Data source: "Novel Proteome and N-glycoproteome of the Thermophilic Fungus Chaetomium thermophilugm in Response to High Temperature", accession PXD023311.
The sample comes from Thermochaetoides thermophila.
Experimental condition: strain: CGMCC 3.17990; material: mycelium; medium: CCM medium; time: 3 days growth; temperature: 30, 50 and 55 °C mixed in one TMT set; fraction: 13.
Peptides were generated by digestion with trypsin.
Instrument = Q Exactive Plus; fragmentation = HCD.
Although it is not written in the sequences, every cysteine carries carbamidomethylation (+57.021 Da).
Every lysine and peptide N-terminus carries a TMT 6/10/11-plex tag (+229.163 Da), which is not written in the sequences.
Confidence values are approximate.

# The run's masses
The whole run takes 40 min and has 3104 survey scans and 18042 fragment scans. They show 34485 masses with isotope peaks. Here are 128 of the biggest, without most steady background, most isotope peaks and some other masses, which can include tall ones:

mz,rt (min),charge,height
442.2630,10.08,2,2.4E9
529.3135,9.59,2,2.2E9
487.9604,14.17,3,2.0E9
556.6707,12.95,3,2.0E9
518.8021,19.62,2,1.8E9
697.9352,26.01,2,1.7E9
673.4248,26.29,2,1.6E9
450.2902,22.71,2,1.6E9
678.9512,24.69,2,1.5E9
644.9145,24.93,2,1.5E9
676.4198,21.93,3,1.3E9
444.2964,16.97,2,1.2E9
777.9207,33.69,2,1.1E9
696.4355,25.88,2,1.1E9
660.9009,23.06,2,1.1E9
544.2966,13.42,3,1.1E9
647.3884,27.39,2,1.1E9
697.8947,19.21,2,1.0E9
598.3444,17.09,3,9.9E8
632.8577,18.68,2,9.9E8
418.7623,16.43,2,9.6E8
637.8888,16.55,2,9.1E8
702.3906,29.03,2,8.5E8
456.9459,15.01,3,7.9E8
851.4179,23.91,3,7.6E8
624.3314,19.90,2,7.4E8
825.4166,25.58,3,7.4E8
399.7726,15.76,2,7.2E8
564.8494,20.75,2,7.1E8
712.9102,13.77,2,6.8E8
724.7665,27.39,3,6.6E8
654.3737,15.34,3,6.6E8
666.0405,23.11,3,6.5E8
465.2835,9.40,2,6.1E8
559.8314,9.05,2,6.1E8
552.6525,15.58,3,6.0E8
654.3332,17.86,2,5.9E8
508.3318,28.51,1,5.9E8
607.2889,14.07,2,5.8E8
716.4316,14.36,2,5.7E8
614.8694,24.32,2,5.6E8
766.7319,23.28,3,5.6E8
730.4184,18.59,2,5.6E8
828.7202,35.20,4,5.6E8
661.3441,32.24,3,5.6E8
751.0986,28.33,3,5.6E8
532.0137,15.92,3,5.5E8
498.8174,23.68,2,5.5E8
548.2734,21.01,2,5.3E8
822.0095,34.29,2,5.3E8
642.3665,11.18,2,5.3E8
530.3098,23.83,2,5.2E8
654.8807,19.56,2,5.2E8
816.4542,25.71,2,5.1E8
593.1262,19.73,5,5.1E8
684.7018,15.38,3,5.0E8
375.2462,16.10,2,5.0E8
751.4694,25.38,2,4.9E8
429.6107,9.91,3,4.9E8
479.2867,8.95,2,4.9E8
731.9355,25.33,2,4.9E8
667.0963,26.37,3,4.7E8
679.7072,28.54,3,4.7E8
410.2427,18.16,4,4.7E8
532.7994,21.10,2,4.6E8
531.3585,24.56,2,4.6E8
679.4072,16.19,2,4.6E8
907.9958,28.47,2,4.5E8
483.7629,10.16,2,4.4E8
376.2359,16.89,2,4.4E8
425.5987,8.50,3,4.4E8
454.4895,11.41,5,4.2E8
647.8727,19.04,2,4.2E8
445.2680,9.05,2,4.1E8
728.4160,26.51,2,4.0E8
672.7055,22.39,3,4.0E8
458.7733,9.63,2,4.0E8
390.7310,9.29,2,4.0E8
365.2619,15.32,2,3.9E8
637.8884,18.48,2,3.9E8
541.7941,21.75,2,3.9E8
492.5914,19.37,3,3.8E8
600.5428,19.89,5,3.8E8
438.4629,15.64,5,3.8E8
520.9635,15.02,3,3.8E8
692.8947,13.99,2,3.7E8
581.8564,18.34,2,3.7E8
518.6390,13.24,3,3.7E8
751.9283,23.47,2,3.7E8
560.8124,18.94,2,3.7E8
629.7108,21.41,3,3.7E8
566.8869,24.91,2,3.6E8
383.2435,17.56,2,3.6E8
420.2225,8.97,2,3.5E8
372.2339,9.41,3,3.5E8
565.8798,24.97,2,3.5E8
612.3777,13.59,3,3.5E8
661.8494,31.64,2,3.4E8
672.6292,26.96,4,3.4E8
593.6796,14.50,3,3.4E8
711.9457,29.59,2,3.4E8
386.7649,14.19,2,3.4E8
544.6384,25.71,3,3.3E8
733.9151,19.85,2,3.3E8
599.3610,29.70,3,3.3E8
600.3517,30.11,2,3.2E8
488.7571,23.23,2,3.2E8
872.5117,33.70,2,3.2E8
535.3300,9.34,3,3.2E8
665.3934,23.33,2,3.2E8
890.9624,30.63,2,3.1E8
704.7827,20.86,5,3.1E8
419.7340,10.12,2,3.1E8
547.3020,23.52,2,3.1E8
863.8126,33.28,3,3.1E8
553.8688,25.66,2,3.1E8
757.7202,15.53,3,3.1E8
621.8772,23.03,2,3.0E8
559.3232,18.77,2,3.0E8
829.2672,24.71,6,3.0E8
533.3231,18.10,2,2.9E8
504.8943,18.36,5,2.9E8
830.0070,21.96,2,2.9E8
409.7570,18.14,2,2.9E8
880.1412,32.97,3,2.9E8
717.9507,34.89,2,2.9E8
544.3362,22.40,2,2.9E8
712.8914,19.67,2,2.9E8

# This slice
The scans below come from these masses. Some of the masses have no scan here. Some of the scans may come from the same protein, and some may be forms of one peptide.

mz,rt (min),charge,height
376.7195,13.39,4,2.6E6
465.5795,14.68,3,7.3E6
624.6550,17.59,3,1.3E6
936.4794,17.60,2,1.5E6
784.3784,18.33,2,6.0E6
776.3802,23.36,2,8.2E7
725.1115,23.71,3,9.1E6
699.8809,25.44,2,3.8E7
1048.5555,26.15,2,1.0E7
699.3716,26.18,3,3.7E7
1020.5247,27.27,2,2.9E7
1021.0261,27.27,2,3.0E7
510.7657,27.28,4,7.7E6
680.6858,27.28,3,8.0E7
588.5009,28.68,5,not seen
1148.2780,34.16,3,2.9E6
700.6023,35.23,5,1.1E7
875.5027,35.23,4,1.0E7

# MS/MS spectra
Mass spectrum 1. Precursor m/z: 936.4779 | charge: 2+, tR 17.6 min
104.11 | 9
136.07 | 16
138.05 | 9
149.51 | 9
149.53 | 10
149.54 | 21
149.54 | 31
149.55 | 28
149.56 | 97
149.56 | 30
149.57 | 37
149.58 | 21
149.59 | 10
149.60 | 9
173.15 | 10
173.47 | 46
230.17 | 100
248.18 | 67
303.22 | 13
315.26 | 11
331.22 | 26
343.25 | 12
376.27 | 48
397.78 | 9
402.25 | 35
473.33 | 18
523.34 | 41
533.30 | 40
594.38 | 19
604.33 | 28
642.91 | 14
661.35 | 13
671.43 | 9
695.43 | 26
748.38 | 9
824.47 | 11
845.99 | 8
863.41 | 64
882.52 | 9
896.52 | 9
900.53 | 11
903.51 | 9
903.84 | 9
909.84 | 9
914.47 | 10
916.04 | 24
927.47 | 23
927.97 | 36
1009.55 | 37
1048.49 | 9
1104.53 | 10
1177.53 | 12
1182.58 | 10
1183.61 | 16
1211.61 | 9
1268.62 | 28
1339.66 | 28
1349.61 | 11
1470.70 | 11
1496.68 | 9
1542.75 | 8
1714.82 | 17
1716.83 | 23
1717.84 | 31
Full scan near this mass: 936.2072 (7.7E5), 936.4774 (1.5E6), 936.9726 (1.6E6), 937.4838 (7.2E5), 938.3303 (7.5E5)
Ion assignments: 376.27 (y1), 523.34 (y2), 594.38 (y3), 695.43 (y4), 824.47 (y5), 1009.55 (y7), 1211.61 (y9), 1268.62 (y10), 1339.66 (y11), 1470.70 (y12), 331.22 (b1), 402.25 (b2), 533.30 (b3), 604.33 (b4), 661.35 (b5), 748.38 (b6), 863.41 (b7), 1048.49 (b9), 1177.53 (b10), 1349.61 (b12), 1496.68 (b13), 303.22 (a1), 927.47 (precursor-H2O++), 927.97 (precursor-NH3++), 230.17 (cleaved tag)
Assignment: TAMAGSDANETAFK
Estimated confidence: 0.99
Alternatives: n/a

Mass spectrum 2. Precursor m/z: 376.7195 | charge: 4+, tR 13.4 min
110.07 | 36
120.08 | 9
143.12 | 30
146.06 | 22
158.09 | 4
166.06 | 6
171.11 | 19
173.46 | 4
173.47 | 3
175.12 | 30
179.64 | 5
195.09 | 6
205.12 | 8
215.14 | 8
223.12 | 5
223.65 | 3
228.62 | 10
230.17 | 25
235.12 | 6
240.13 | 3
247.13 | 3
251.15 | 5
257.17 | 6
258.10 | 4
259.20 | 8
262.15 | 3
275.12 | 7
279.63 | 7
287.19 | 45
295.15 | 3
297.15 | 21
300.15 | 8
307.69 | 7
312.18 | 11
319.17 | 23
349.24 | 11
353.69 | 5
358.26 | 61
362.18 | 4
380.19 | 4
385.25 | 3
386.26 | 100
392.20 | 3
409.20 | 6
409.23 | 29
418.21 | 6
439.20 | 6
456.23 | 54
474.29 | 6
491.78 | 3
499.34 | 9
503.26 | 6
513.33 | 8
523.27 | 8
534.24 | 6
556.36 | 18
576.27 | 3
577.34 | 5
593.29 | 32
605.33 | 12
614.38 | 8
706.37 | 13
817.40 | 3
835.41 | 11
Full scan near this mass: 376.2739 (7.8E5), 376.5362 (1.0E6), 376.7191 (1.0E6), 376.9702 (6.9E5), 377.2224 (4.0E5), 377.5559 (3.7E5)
Ion assignments: 175.12 (y1), 262.15 (y2), 319.17 (y3), 456.23 (y4), 228.62 (y4++), 593.29 (y5), 297.15 (y5++), 706.37 (y6), 353.69 (y6++), 835.41 (y7), 418.21 (y7++), 503.26 (y9++), 287.19 (b1), 386.26 (b2), 499.34 (b3), 556.36 (b4), 158.09 (y1-NH3), 439.20 (y4-NH3), 576.27 (y5-NH3), 817.40 (y7-H2O), 409.20 (y7-H2O++), 259.20 (a1), 358.26 (a2), 143.12 (int(IG-CO)), 171.11 (int(IG)), 195.09 (int(HG)), 247.13 (int(HH-CO)), 251.15 (int(IH)), 275.12 (int(HH)), 300.15 (int(GLE)), 362.18 (int(EIH-H2O)), 380.19 (int(EIH)), 110.07 (imm. H), 230.17 (cleaved tag)
Assignment: GVIGLEIHHGSR
Estimated confidence: 0.99
Alternatives: n/a

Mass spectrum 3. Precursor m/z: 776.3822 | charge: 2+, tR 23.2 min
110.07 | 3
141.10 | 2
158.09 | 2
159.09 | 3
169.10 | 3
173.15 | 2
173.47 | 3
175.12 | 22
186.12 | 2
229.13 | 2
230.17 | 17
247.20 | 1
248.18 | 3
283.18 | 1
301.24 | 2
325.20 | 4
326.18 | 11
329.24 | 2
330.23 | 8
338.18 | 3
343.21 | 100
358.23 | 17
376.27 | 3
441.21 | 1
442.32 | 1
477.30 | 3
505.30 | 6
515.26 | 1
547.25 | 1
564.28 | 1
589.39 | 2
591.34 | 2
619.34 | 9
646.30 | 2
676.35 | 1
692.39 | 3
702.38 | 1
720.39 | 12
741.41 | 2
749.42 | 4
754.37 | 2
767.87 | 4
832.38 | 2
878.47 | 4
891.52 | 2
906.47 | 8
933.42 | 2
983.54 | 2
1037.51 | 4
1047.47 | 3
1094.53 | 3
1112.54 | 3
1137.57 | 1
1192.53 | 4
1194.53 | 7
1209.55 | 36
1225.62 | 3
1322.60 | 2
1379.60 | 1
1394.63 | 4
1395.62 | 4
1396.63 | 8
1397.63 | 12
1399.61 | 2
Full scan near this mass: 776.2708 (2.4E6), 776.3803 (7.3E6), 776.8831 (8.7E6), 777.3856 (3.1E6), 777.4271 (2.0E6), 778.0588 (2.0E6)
Ion assignments: 175.12 (y1), 343.21 (y3), 515.26 (y5), 646.30 (y6), 832.38 (y7), 933.42 (y8), 1047.47 (y9), 1194.53 (y10), 358.23 (b1), 505.30 (b2), 619.34 (b3), 720.39 (b4), 906.47 (b5), 1037.51 (b6), 1094.53 (b7), 1209.55 (b8), 158.09 (y1-NH3), 229.13 (y2-NH3), 325.20 (y3-H2O), 326.18 (y3-NH3), 441.21 (y4-NH3), 702.38 (b4-H2O), 1192.53 (b8-NH3), 330.23 (a1), 477.30 (a2), 591.34 (a3), 692.39 (a4), 878.47 (a5), 767.87 (precursor-NH3++), 141.10 (int(PA-CO)), 169.10 (int(PA)), 159.09 (imm. W), 230.17 (cleaved tag)
Assignment: QFNTWMGDPAR
Estimated confidence: 0.99
Alternatives: n/a

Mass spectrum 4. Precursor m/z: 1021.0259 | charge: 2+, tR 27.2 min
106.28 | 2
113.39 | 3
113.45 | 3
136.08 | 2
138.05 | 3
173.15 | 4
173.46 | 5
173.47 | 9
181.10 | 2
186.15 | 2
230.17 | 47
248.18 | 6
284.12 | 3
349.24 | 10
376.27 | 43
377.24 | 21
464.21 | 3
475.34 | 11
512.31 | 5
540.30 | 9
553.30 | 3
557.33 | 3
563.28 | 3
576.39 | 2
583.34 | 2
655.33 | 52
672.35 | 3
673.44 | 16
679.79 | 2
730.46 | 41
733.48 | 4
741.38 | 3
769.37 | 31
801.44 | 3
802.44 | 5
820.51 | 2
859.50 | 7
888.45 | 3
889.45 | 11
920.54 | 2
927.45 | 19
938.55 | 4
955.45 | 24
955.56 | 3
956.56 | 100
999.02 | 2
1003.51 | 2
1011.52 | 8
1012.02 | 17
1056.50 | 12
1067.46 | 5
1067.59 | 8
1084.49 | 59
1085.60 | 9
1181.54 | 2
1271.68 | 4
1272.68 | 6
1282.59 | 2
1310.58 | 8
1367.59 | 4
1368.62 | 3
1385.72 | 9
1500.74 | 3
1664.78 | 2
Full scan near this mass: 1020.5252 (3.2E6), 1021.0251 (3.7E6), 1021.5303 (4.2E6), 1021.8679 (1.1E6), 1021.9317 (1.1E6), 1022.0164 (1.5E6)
Ion assignments: 376.27 (y1), 475.34 (y2), 576.39 (y3), 673.44 (y4), 730.46 (y5), 859.50 (y6), 956.56 (y7), 1085.60 (y8), 1271.68 (y9), 1385.72 (y10), 1500.74 (y11), 377.24 (b1), 540.30 (b2), 655.33 (b3), 769.37 (b4), 955.45 (b5), 1084.49 (b6), 1181.54 (b7), 1310.58 (b8), 1664.78 (b12), 938.55 (y7-H2O), 1067.59 (y8-H2O), 1067.46 (b6-NH3), 349.24 (a1), 512.31 (a2), 741.38 (a4), 927.45 (a5), 1056.50 (a6), 1282.59 (a8), 1011.52 (precursor-H2O++), 1012.02 (precursor-NH3++), 284.12 (int(PEG)), 136.08 (imm. Y), 230.17 (cleaved tag), 1272.68 (y9 isotope)
Assignment: FYDNWEPEGPTVK at M+1
Estimated confidence: 0.99
Alternatives: n/a

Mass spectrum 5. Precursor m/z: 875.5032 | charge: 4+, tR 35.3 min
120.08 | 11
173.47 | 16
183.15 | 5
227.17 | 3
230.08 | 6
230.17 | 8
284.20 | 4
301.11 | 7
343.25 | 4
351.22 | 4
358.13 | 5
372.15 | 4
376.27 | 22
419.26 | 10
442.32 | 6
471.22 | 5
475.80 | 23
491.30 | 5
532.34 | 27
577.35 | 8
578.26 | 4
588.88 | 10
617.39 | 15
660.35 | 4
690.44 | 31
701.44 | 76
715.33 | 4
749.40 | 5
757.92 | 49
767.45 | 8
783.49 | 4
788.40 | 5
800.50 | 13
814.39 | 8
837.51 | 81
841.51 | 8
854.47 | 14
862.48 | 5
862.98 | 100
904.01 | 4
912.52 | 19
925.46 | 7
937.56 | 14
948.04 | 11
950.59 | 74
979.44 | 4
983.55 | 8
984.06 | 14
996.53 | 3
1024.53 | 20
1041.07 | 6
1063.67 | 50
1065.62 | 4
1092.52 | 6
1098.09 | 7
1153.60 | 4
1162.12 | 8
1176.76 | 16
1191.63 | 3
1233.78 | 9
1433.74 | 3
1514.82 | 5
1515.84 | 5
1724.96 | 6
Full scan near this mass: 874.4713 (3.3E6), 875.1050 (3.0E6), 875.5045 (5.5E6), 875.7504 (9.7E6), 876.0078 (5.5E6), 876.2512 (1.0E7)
Ion assignments: 376.27 (y1), 491.30 (y2), 701.44 (y4), 351.22 (y4++), 800.50 (y5), 937.56 (y6), 1065.62 (y7), 1514.82 (y11), 757.92 (y11++), 1724.96 (y13), 862.98 (y13++), 912.52 (y14++), 948.04 (y15++), 983.55 (y16++), 1041.07 (y17++), 1098.09 (y18++), 1162.12 (y20++), 343.25 (b1), 577.35 (b3), 690.44 (b4), 837.51 (b5), 950.59 (b6), 1063.67 (b7), 1176.76 (b8), 1233.78 (b9), 749.40 (y11-NH3++), 854.47 (y13-NH3++), 904.01 (y14-NH3++), 1153.60 (y20-NH3++), 227.17 (int(IL)), 230.08 (int(ND)), 284.20 (int(LLG)), 301.11 (int(AND)), 358.13 (int(GAND)), 372.15 (int(ANDA)), 578.26 (int(PTNHQ)), 660.35 (int(PLPTNH)), 715.33 (int(PTNHQH)), 120.08 (imm. F), 230.17 (cleaved tag), 984.06 (y16++ isotope)
Assignment: IAYLFILLGANDAAVPLPTNHQHVPLDK
Estimated confidence: 0.99
Alternatives: n/a

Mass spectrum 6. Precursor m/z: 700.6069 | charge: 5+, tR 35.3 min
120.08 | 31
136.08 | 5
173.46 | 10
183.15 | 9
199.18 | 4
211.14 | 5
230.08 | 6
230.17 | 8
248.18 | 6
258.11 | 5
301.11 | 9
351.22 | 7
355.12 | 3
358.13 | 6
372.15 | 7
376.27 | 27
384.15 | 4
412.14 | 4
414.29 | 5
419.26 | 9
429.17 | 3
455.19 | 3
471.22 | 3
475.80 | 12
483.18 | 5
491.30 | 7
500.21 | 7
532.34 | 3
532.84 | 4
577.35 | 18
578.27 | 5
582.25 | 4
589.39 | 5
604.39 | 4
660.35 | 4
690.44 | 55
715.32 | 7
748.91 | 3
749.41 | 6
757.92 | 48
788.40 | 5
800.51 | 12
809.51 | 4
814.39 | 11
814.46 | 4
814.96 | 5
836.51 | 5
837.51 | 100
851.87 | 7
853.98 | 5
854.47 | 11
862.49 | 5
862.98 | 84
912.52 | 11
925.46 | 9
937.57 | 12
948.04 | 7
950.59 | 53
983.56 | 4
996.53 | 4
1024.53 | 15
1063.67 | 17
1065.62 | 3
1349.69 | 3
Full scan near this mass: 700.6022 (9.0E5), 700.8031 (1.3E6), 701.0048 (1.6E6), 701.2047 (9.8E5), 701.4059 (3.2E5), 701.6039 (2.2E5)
The same neutral mass as scan 5, at another charge and at about the same time. Shared peaks include scan 5's y5, y6, y7, y11++, y13++, y14++, y15++ and y16++.
Ion assignments: 376.27 (y1), 491.30 (y2), 604.39 (y3), 351.22 (y4++), 800.51 (y5), 937.57 (y6), 1065.62 (y7), 757.92 (y11++), 814.46 (y12++), 862.98 (y13++), 912.52 (y14++), 948.04 (y15++), 983.56 (y16++), 414.29 (b2), 577.35 (b3), 690.44 (b4), 837.51 (b5), 950.59 (b6), 1063.67 (b7), 748.91 (y11-H2O++), 749.41 (y11-NH3++), 853.98 (y13-H2O++), 854.47 (y13-NH3++), 809.51 (a5), 183.15 (int(PL-CO)), 211.14 (int(PL)), 230.08 (int(ND)), 258.11 (int(DAA)), 301.11 (int(AND)), 358.13 (int(GAND)), 372.15 (int(ANDA)), 578.27 (int(PTNHQ)), 660.35 (int(PLPTNH)), 715.32 (int(PTNHQH)), 120.08 (imm. F), 136.08 (imm. Y), 230.17 (cleaved tag), 814.96 (y12++ isotope)
Assignment: IAYLFILLGANDAAVPLPTNHQHVPLDK
Estimated confidence: 0.90
Alternatives: n/a

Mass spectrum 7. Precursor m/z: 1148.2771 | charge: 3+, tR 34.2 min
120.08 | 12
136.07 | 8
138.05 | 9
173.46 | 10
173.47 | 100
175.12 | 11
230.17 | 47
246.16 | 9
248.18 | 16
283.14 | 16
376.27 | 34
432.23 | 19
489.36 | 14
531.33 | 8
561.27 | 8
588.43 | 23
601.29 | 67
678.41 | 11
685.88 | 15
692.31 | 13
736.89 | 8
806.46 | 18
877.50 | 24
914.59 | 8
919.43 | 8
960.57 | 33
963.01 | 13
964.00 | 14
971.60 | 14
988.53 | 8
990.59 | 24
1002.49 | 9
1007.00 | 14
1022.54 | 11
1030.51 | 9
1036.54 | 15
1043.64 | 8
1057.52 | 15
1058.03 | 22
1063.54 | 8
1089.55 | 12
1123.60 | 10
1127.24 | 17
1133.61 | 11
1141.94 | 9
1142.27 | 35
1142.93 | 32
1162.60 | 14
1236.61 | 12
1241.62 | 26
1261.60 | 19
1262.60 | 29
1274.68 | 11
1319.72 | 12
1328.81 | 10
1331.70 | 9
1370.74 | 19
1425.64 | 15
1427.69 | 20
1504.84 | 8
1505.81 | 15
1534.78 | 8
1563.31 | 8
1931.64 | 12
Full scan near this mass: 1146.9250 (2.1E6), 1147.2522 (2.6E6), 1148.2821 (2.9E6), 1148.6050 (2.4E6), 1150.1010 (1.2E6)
Ion assignments: 376.27 (y1), 489.36 (y2), 588.43 (y3), 960.57 (y6), 1370.74 (y10), 685.88 (y10++), 1505.81 (y25++), 1563.31 (y26++), 432.23 (b2), 561.27 (b3), 692.31 (b4), 919.43 (b6), 1089.55 (b8), 736.89 (b11++), 963.01 (b16++), 1036.54 (b17++), 1241.62 (b21++), 1427.69 (b24++), 1141.94 (precursor-H2O+++), 1142.27 (precursor-NH3+++), 120.08 (imm. F), 230.17 (cleaved tag)
Assignment: SDEMINGIINRPALGNFPPTDWADVLK at M+1
Estimated confidence: 0.99
Alternatives: n/a

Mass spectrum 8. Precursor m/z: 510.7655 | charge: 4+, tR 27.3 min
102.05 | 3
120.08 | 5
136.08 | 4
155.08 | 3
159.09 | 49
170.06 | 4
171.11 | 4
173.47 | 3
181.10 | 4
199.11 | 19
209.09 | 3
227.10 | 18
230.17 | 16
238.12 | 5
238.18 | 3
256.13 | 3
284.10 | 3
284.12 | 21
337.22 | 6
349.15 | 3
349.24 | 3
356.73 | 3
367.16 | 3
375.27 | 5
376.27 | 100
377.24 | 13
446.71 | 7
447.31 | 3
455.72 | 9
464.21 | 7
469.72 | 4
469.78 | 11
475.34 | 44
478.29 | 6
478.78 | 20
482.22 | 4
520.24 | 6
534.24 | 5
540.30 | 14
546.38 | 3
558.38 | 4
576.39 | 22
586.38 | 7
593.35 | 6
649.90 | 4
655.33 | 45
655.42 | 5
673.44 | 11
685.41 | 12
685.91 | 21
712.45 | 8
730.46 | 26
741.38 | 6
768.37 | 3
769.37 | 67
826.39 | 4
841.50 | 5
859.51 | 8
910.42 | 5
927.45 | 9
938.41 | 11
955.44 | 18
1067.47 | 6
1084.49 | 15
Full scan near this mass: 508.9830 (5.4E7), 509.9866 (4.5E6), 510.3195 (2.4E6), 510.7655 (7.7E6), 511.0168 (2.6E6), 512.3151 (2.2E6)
Ion assignments: 376.27 (y1), 475.34 (y2), 238.18 (y2++), 576.39 (y3), 673.44 (y4), 337.22 (y4++), 730.46 (y5), 859.51 (y6), 478.78 (y7++), 377.24 (b1), 540.30 (b2), 655.33 (b3), 769.37 (b4), 955.44 (b5), 1084.49 (b6), 558.38 (y3-H2O), 712.45 (y5-H2O), 356.73 (y5-H2O++), 841.50 (y6-H2O), 469.78 (y7-H2O++), 1067.47 (b6-NH3), 349.24 (a1), 741.38 (a4), 927.45 (a5), 155.08 (int(GP)), 171.11 (int(PT-CO)), 181.10 (int(PT-H2O)), 199.11 (int(PT)), 209.09 (int(EP-H2O)), 227.10 (int(EP)), 238.12 (int(GPT-H2O)), 256.13 (int(GPT)), 284.12 (int(PEG)), 482.22 (int(PEGPT)), 102.05 (imm. E), 120.08 (imm. F), 136.08 (imm. Y), 159.09 (imm. W), 230.17 (cleaved tag)
Assignment: FYDNWEPEGPTVK
Estimated confidence: 0.99
Alternatives: n/a

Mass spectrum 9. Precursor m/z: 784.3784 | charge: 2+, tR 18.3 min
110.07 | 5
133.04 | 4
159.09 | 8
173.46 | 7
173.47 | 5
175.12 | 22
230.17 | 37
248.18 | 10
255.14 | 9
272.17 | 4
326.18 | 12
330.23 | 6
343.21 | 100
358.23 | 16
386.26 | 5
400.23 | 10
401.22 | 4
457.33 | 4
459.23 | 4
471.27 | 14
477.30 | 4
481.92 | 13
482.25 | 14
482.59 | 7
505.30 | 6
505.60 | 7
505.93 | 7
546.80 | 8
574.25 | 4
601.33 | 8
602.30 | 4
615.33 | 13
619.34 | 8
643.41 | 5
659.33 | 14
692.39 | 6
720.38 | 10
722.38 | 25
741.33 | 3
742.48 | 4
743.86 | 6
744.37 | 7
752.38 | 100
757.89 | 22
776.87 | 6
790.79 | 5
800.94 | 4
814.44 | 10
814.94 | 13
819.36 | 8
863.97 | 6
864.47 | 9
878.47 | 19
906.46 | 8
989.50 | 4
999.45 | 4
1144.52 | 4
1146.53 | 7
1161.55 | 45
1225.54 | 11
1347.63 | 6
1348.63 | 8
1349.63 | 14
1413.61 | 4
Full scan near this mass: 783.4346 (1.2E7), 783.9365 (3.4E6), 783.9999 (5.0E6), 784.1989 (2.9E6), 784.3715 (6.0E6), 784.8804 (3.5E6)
Compared with scan 3, this peptide measures about 15.99 Da heavier. The peaks in common include scan 3's b1, b2, b3, b4, b5, y1 and y3. Shifted by that mass: scan 3's b8 to 1225.54.
Ion assignments: 175.12 (y1), 343.21 (y3), 358.23 (b1), 505.30 (b2), 619.34 (b3), 720.38 (b4), 906.46 (b5), 1225.54 (b8), 326.18 (y3-NH3), 1146.53 (y10-CH4SO), 601.33 (b3-H2O), 989.50 (b6-CH4SO), 1161.55 (b8-CH4SO), 330.23 (a1), 477.30 (a2), 692.39 (a4), 878.47 (a5), 752.38 (precursor-CH4SO++), 159.09 (imm. W), 230.17 (cleaved tag)
Assignment: QFNTWM[Oxidation]GDPAR
Estimated confidence: 0.98
Alternatives: n/a

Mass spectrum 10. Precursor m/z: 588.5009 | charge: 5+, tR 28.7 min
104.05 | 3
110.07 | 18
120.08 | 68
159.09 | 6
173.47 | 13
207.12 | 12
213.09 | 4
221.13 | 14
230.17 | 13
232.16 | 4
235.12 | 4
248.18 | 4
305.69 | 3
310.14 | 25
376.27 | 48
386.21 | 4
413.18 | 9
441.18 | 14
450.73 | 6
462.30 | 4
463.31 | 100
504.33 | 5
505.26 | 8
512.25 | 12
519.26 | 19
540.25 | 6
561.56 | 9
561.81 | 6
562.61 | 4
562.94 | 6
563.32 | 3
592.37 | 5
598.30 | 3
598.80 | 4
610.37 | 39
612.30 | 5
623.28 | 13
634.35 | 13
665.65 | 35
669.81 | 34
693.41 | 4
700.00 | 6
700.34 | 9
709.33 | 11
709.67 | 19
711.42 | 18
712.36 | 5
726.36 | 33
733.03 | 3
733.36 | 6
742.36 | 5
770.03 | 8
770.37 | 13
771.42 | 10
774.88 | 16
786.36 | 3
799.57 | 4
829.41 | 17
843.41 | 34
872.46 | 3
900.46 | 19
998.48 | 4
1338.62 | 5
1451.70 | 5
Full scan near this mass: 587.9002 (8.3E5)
Ion assignments: 376.27 (y1), 463.31 (y2), 232.16 (y2++), 610.37 (y3), 305.69 (y3++), 711.42 (y4), 563.32 (b2), 634.35 (b3), 771.42 (b4), 386.21 (b4++), 900.46 (b5), 450.73 (b5++), 519.26 (b6++), 612.30 (b7++), 1338.62 (b8), 669.81 (b8++), 1451.70 (b9), 726.36 (b9++), 774.88 (b10++), 843.41 (b11++), 562.61 (b11+++), 665.65 (b14+++), 709.33 (b15+++), 742.36 (b16+++), 592.37 (y3-H2O), 693.41 (y4-H2O), 872.46 (a5), 207.12 (int(PH-CO)), 213.09 (int(PD)), 235.12 (int(PH)), 310.14 (int(PPD)), 441.18 (int(PPDM)), 512.25 (int(WDLP)), 540.25 (int(PPDMV)), 104.05 (imm. M), 110.07 (imm. H), 120.08 (imm. F), 159.09 (imm. W), 230.17 (cleaved tag), 562.94 (b11+++ isotope), 709.67 (b15+++ isotope)
Assignment: FWAHEHWDLPHPPDMVTFSK at M+3
Estimated confidence: 0.99
Alternatives: n/a

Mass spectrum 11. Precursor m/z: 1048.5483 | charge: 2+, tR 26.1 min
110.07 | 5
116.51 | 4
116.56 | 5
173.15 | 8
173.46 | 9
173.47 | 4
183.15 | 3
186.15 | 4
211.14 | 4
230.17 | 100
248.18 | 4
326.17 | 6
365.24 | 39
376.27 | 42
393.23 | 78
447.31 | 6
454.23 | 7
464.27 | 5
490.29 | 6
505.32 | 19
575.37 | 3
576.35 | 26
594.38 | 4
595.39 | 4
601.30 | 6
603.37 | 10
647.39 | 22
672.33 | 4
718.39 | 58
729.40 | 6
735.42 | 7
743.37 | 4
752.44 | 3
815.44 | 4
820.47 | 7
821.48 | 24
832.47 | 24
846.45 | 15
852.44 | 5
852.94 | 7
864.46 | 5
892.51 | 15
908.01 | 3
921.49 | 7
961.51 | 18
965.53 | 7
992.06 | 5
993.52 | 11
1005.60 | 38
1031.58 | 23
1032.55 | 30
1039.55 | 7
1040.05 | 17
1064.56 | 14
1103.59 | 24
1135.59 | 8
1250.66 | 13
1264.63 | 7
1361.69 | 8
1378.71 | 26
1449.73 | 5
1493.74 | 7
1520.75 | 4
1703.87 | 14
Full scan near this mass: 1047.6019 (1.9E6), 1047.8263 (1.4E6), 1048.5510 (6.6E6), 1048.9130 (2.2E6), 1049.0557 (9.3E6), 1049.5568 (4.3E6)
Ion assignments: 376.27 (y1), 505.32 (y2), 576.35 (y3), 647.39 (y4), 832.47 (y6), 961.51 (y7), 1032.55 (y8), 1103.59 (y9), 1250.66 (y10), 1493.74 (y12), 1703.87 (y14), 852.44 (y14++), 393.23 (b1), 490.29 (b2), 603.37 (b3), 718.39 (b4), 846.45 (b5), 993.52 (b6), 1064.56 (b7), 1135.59 (b8), 1264.63 (b9), 1449.73 (b11), 1520.75 (b12), 815.44 (y6-NH3), 1361.69 (y11-NH3), 365.24 (a1), 575.37 (a3), 965.53 (a6), 1039.55 (precursor-H2O++), 1040.05 (precursor-NH3++), 183.15 (int(PL-CO)), 211.14 (int(PL)), 326.17 (int(PLD)), 454.23 (int(PLDQ)), 601.30 (int(PLDQF)), 672.33 (int(PLDQFA)), 230.17 (cleaved tag), 852.94 (y14++ isotope)
Assignment: YPLDQFAAENAAAEK
Estimated confidence: 0.90
Alternatives: n/a

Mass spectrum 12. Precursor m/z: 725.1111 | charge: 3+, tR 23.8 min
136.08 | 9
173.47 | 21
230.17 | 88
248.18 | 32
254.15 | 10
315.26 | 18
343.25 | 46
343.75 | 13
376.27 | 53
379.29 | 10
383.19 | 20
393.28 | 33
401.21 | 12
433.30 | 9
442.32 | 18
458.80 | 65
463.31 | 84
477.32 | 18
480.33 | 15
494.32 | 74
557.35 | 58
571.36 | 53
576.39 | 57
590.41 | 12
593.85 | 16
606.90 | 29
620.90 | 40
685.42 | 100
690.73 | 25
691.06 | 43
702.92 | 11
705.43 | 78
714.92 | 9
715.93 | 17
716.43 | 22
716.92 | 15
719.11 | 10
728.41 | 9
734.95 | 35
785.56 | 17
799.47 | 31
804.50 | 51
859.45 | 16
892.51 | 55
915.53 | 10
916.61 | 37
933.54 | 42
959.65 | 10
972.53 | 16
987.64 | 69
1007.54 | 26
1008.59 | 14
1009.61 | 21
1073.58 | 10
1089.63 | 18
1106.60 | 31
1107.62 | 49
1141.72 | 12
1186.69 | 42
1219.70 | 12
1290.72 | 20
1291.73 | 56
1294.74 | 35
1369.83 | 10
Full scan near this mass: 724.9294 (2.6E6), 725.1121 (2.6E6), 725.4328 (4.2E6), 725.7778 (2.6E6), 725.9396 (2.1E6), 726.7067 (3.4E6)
Ion assignments: 376.27 (y1), 463.31 (y2), 576.39 (y3), 705.43 (y4), 804.50 (y5), 933.54 (y6), 1089.63 (y8), 1186.69 (y9), 593.85 (y9++), 343.75 (b2++), 785.56 (b3), 393.28 (b3++), 916.61 (b4), 458.80 (b4++), 987.64 (b5), 494.32 (b5++), 1141.72 (b7), 571.36 (b7++), 620.90 (b8++), 1369.83 (b9), 685.42 (b9++), 734.95 (b10++), 799.47 (b11++), 915.53 (y6-H2O), 959.65 (a5), 719.11 (precursor-H2O+++), 254.15 (int(PGV)), 383.19 (int(PGVE)), 230.17 (cleaved tag)
Assignment: KVVMAPGVEVEISK
Estimated confidence: 0.99
Alternatives: n/a
Likely also present: LVDGNMLTK (2+), giving 442.32 (b2), 477.32 (y2), 557.35 (b3), 590.41 (y3), 728.41 (b5), 859.45 (b6), 892.51 (y6), 972.53 (b7), 1007.54 (y7), 1073.58 (b8), 1106.60 (y8)

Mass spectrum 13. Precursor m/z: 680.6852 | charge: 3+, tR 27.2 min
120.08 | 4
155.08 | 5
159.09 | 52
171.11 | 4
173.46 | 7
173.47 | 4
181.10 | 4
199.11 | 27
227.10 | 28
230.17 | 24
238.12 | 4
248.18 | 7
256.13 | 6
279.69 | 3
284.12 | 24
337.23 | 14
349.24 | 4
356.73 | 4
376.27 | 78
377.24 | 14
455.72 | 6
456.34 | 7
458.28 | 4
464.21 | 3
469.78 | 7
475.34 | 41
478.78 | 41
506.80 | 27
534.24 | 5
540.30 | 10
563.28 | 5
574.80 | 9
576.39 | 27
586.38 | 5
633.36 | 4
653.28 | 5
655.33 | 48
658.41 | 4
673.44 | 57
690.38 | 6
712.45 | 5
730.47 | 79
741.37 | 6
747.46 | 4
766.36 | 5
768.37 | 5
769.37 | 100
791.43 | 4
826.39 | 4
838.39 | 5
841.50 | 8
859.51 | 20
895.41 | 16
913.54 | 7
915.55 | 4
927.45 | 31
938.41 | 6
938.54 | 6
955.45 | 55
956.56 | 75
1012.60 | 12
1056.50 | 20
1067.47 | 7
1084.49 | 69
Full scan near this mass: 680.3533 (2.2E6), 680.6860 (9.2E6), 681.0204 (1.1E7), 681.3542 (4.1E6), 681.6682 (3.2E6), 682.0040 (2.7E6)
The same neutral mass as scan 8, in a different charge state and at about the same time. Shared peaks include that scan's y1, y2, y3, y4, y4++, y5, y6 and y7++.
Ion assignments: 376.27 (y1), 475.34 (y2), 576.39 (y3), 673.44 (y4), 337.23 (y4++), 730.47 (y5), 859.51 (y6), 956.56 (y7), 478.78 (y7++), 377.24 (b1), 540.30 (b2), 655.33 (b3), 769.37 (b4), 955.45 (b5), 1084.49 (b6), 279.69 (y3-H2O++), 712.45 (y5-H2O), 356.73 (y5-H2O++), 841.50 (y6-H2O), 938.54 (y7-H2O), 469.78 (y7-H2O++), 938.41 (b5-NH3), 1067.47 (b6-NH3), 349.24 (a1), 741.37 (a4), 927.45 (a5), 1056.50 (a6), 155.08 (int(GP)), 171.11 (int(PT-CO)), 181.10 (int(PT-H2O)), 199.11 (int(PT)), 227.10 (int(EP)), 238.12 (int(GPT-H2O)), 256.13 (int(GPT)), 284.12 (int(PEG)), 120.08 (imm. F), 159.09 (imm. W), 230.17 (cleaved tag)
Assignment: FYDNWEPEGPTVK
Estimated confidence: 0.99
Alternatives: n/a

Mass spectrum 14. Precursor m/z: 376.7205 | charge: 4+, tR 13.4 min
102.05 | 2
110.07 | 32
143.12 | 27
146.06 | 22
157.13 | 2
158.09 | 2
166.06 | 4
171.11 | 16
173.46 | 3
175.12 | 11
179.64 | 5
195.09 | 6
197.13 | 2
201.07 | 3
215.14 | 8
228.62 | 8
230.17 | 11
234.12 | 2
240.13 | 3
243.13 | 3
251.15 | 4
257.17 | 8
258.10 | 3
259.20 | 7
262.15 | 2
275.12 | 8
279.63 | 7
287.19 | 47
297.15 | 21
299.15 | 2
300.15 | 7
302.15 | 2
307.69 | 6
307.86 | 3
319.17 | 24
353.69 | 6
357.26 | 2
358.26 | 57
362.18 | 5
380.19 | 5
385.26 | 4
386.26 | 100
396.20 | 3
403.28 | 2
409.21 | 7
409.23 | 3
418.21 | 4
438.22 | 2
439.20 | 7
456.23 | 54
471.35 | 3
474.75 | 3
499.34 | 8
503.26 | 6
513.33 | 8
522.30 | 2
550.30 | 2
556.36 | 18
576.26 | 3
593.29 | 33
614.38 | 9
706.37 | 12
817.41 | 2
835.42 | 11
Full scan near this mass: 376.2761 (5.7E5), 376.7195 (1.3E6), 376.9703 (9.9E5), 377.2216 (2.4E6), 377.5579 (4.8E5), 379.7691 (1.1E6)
Same precursor as scan 2 and at about the same time. The peaks in common include scan 2's y4++, y5, y5++, y6, y6++, y7, y7++ and y9++.
Ion assignments: 175.12 (y1), 262.15 (y2), 319.17 (y3), 456.23 (y4), 228.62 (y4++), 593.29 (y5), 297.15 (y5++), 706.37 (y6), 353.69 (y6++), 835.42 (y7), 418.21 (y7++), 474.75 (y8++), 503.26 (y9++), 287.19 (b1), 386.26 (b2), 499.34 (b3), 556.36 (b4), 158.09 (y1-NH3), 302.15 (y3-NH3), 438.22 (y4-H2O), 439.20 (y4-NH3), 576.26 (y5-NH3), 817.41 (y7-H2O), 409.21 (y7-H2O++), 259.20 (a1), 358.26 (a2), 471.35 (a3), 143.12 (int(IG-CO)), 171.11 (int(IG)), 195.09 (int(HG)), 215.14 (int(LE-CO)), 243.13 (int(LE)), 251.15 (int(IH)), 275.12 (int(HH)), 300.15 (int(GLE)), 362.18 (int(EIH-H2O)), 380.19 (int(EIH)), 102.05 (imm. E), 110.07 (imm. H), 230.17 (cleaved tag)
Assignment: GVIGLEIHHGSR
Estimated confidence: 0.99
Alternatives: n/a

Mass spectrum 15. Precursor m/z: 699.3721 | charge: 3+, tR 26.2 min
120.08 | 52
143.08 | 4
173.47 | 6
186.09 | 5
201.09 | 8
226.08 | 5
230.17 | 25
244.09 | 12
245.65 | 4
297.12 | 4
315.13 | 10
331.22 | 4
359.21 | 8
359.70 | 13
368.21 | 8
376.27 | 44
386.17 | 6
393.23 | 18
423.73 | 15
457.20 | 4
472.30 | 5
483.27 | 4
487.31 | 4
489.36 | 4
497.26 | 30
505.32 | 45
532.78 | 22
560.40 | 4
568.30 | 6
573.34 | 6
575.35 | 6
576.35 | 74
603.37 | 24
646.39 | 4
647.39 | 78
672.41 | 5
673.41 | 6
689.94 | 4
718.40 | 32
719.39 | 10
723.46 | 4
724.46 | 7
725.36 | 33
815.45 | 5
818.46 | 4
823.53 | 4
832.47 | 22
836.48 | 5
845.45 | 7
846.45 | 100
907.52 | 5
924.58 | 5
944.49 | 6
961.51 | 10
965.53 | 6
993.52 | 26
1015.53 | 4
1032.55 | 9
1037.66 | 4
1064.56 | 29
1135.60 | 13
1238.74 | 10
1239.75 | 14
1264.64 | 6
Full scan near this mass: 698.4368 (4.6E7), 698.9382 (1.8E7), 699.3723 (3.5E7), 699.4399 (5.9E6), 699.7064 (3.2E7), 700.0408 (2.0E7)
The same neutral mass as scan 11, at another charge and at about the same time. Recurring here: that scan's b9, y1, y2, y3, y4, y6, y7 and y8.
Ion assignments: 376.27 (y1), 505.32 (y2), 576.35 (y3), 647.39 (y4), 832.47 (y6), 961.51 (y7), 1032.55 (y8), 393.23 (b1), 603.37 (b3), 718.40 (b4), 846.45 (b5), 993.52 (b6), 1064.56 (b7), 1135.60 (b8), 1264.64 (b9), 487.31 (y2-H2O), 815.45 (y6-NH3), 944.49 (y7-NH3), 1015.53 (y8-NH3), 818.46 (a5), 965.53 (a6), 143.08 (int(AA)), 186.09 (int(NA)), 201.09 (int(AE)), 244.09 (int(DQ)), 297.12 (int(AEN-H2O)), 315.13 (int(AEN)), 386.17 (int(AAEN)), 120.08 (imm. F), 230.17 (cleaved tag)
Assignment: YPLDQFAAENAAAEK
Estimated confidence: 0.99
Alternatives: n/a
Likely also present: ELTVYALK (2+), giving 472.30 (b2), 489.36 (y2), 560.40 (y3), 573.34 (b3), 672.41 (b4), 723.46 (y4)

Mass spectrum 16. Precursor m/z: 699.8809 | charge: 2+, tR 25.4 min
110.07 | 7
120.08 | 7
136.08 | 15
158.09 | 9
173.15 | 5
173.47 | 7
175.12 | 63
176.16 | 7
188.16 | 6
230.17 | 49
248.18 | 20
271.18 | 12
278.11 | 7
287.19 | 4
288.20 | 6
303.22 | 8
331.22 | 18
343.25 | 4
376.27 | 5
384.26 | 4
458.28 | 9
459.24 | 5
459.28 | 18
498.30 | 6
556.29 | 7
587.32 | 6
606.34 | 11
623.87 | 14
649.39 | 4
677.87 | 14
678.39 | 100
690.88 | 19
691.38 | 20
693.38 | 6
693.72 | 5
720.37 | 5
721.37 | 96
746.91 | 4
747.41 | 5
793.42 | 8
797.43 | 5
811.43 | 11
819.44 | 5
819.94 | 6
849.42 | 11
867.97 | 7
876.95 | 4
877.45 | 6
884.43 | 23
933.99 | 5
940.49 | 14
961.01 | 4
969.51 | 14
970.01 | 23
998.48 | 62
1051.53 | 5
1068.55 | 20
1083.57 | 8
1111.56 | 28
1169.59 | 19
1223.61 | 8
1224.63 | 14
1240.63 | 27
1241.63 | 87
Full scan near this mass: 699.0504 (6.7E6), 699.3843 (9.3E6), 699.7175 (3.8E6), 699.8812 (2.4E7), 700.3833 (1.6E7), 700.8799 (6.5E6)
Ion assignments: 175.12 (y1), 288.20 (y2), 678.39 (y5), 793.42 (y6), 940.49 (y7), 1068.55 (y8), 331.22 (b1), 459.28 (b2), 606.34 (b3), 721.37 (b4), 884.43 (b5), 998.48 (b6), 1111.56 (b7), 158.09 (y1-NH3), 271.18 (y2-NH3), 384.26 (y3-NH3), 498.30 (y4-NH3), 1051.53 (y8-NH3), 303.22 (a1), 1083.57 (a7), 690.88 (precursor-H2O++), 278.11 (int(YN)), 120.08 (imm. F), 136.08 (imm. Y), 230.17 (cleaved tag), 691.38 (precursor-H2O++ isotope)
Assignment: TQFDYNLLR
Estimated confidence: 0.99
Alternatives: n/a

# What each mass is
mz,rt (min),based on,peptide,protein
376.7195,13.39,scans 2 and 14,GVIGLEIHHGSR,60S ribosomal protein l9-like protein (G0S0E5)
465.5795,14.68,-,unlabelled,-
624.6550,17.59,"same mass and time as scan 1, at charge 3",TAMAGSDANETAFK,4-aminobutyrate aminotransferase (G0S677)
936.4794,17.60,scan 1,TAMAGSDANETAFK,4-aminobutyrate aminotransferase (G0S677)
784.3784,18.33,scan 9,QFNTWM[Oxidation]GDPAR,4-aminobutyrate aminotransferase (G0S677)
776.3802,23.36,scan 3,QFNTWMGDPAR,4-aminobutyrate aminotransferase (G0S677)
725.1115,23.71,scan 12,KVVMAPGVEVEISK,60S ribosomal protein l9-like protein (G0S0E5)
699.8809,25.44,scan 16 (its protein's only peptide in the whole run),TQFDYNLLR,Uncharacterized protein (G0SFJ2) (rests on one peptide)
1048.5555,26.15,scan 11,YPLDQFAAENAAAEK,4-aminobutyrate aminotransferase (G0S677)
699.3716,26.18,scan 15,YPLDQFAAENAAAEK,4-aminobutyrate aminotransferase (G0S677)
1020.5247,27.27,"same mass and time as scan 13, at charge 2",FYDNWEPEGPTVK,4-aminobutyrate aminotransferase (G0S677)
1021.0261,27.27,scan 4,FYDNWEPEGPTVK at M+1,4-aminobutyrate aminotransferase (G0S677)
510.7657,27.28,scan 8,FYDNWEPEGPTVK,4-aminobutyrate aminotransferase (G0S677)
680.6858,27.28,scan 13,FYDNWEPEGPTVK,4-aminobutyrate aminotransferase (G0S677)
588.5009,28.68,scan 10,FWAHEHWDLPHPPDMVTFSK at M+3,4-aminobutyrate aminotransferase (G0S677)
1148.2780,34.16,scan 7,SDEMINGIINRPALGNFPPTDWADVLK at M+1,4-aminobutyrate aminotransferase (G0S677)
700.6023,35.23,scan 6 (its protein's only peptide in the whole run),IAYLFILLGANDAAVPLPTNHQHVPLDK,SGNH hydrolase-type esterase domain-containing protein (G0S548) (rests on one peptide)
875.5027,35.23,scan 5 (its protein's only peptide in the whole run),IAYLFILLGANDAAVPLPTNHQHVPLDK,SGNH hydrolase-type esterase domain-containing protein (G0S548) (rests on one peptide)

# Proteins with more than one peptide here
- Scans 1, 3, 4, 7, 8, 9, 10, 11, 13 and 15: 6 peptides of 4-aminobutyrate aminotransferase (CTHT_0025770, G0S677, Chaetomium thermophilum). These scans cover residues 43-55, 126-152, 168-181, 263-277, 345-364 and 386-396 of its 506 residues.
- Scans 2, 12 and 14: 2 peptides of 60S ribosomal protein l9-like protein (CTHT_0009740, G0S0E5, Chaetomium thermophilum). These scans cover residues 88-99 and 164-177 of its 229 residues.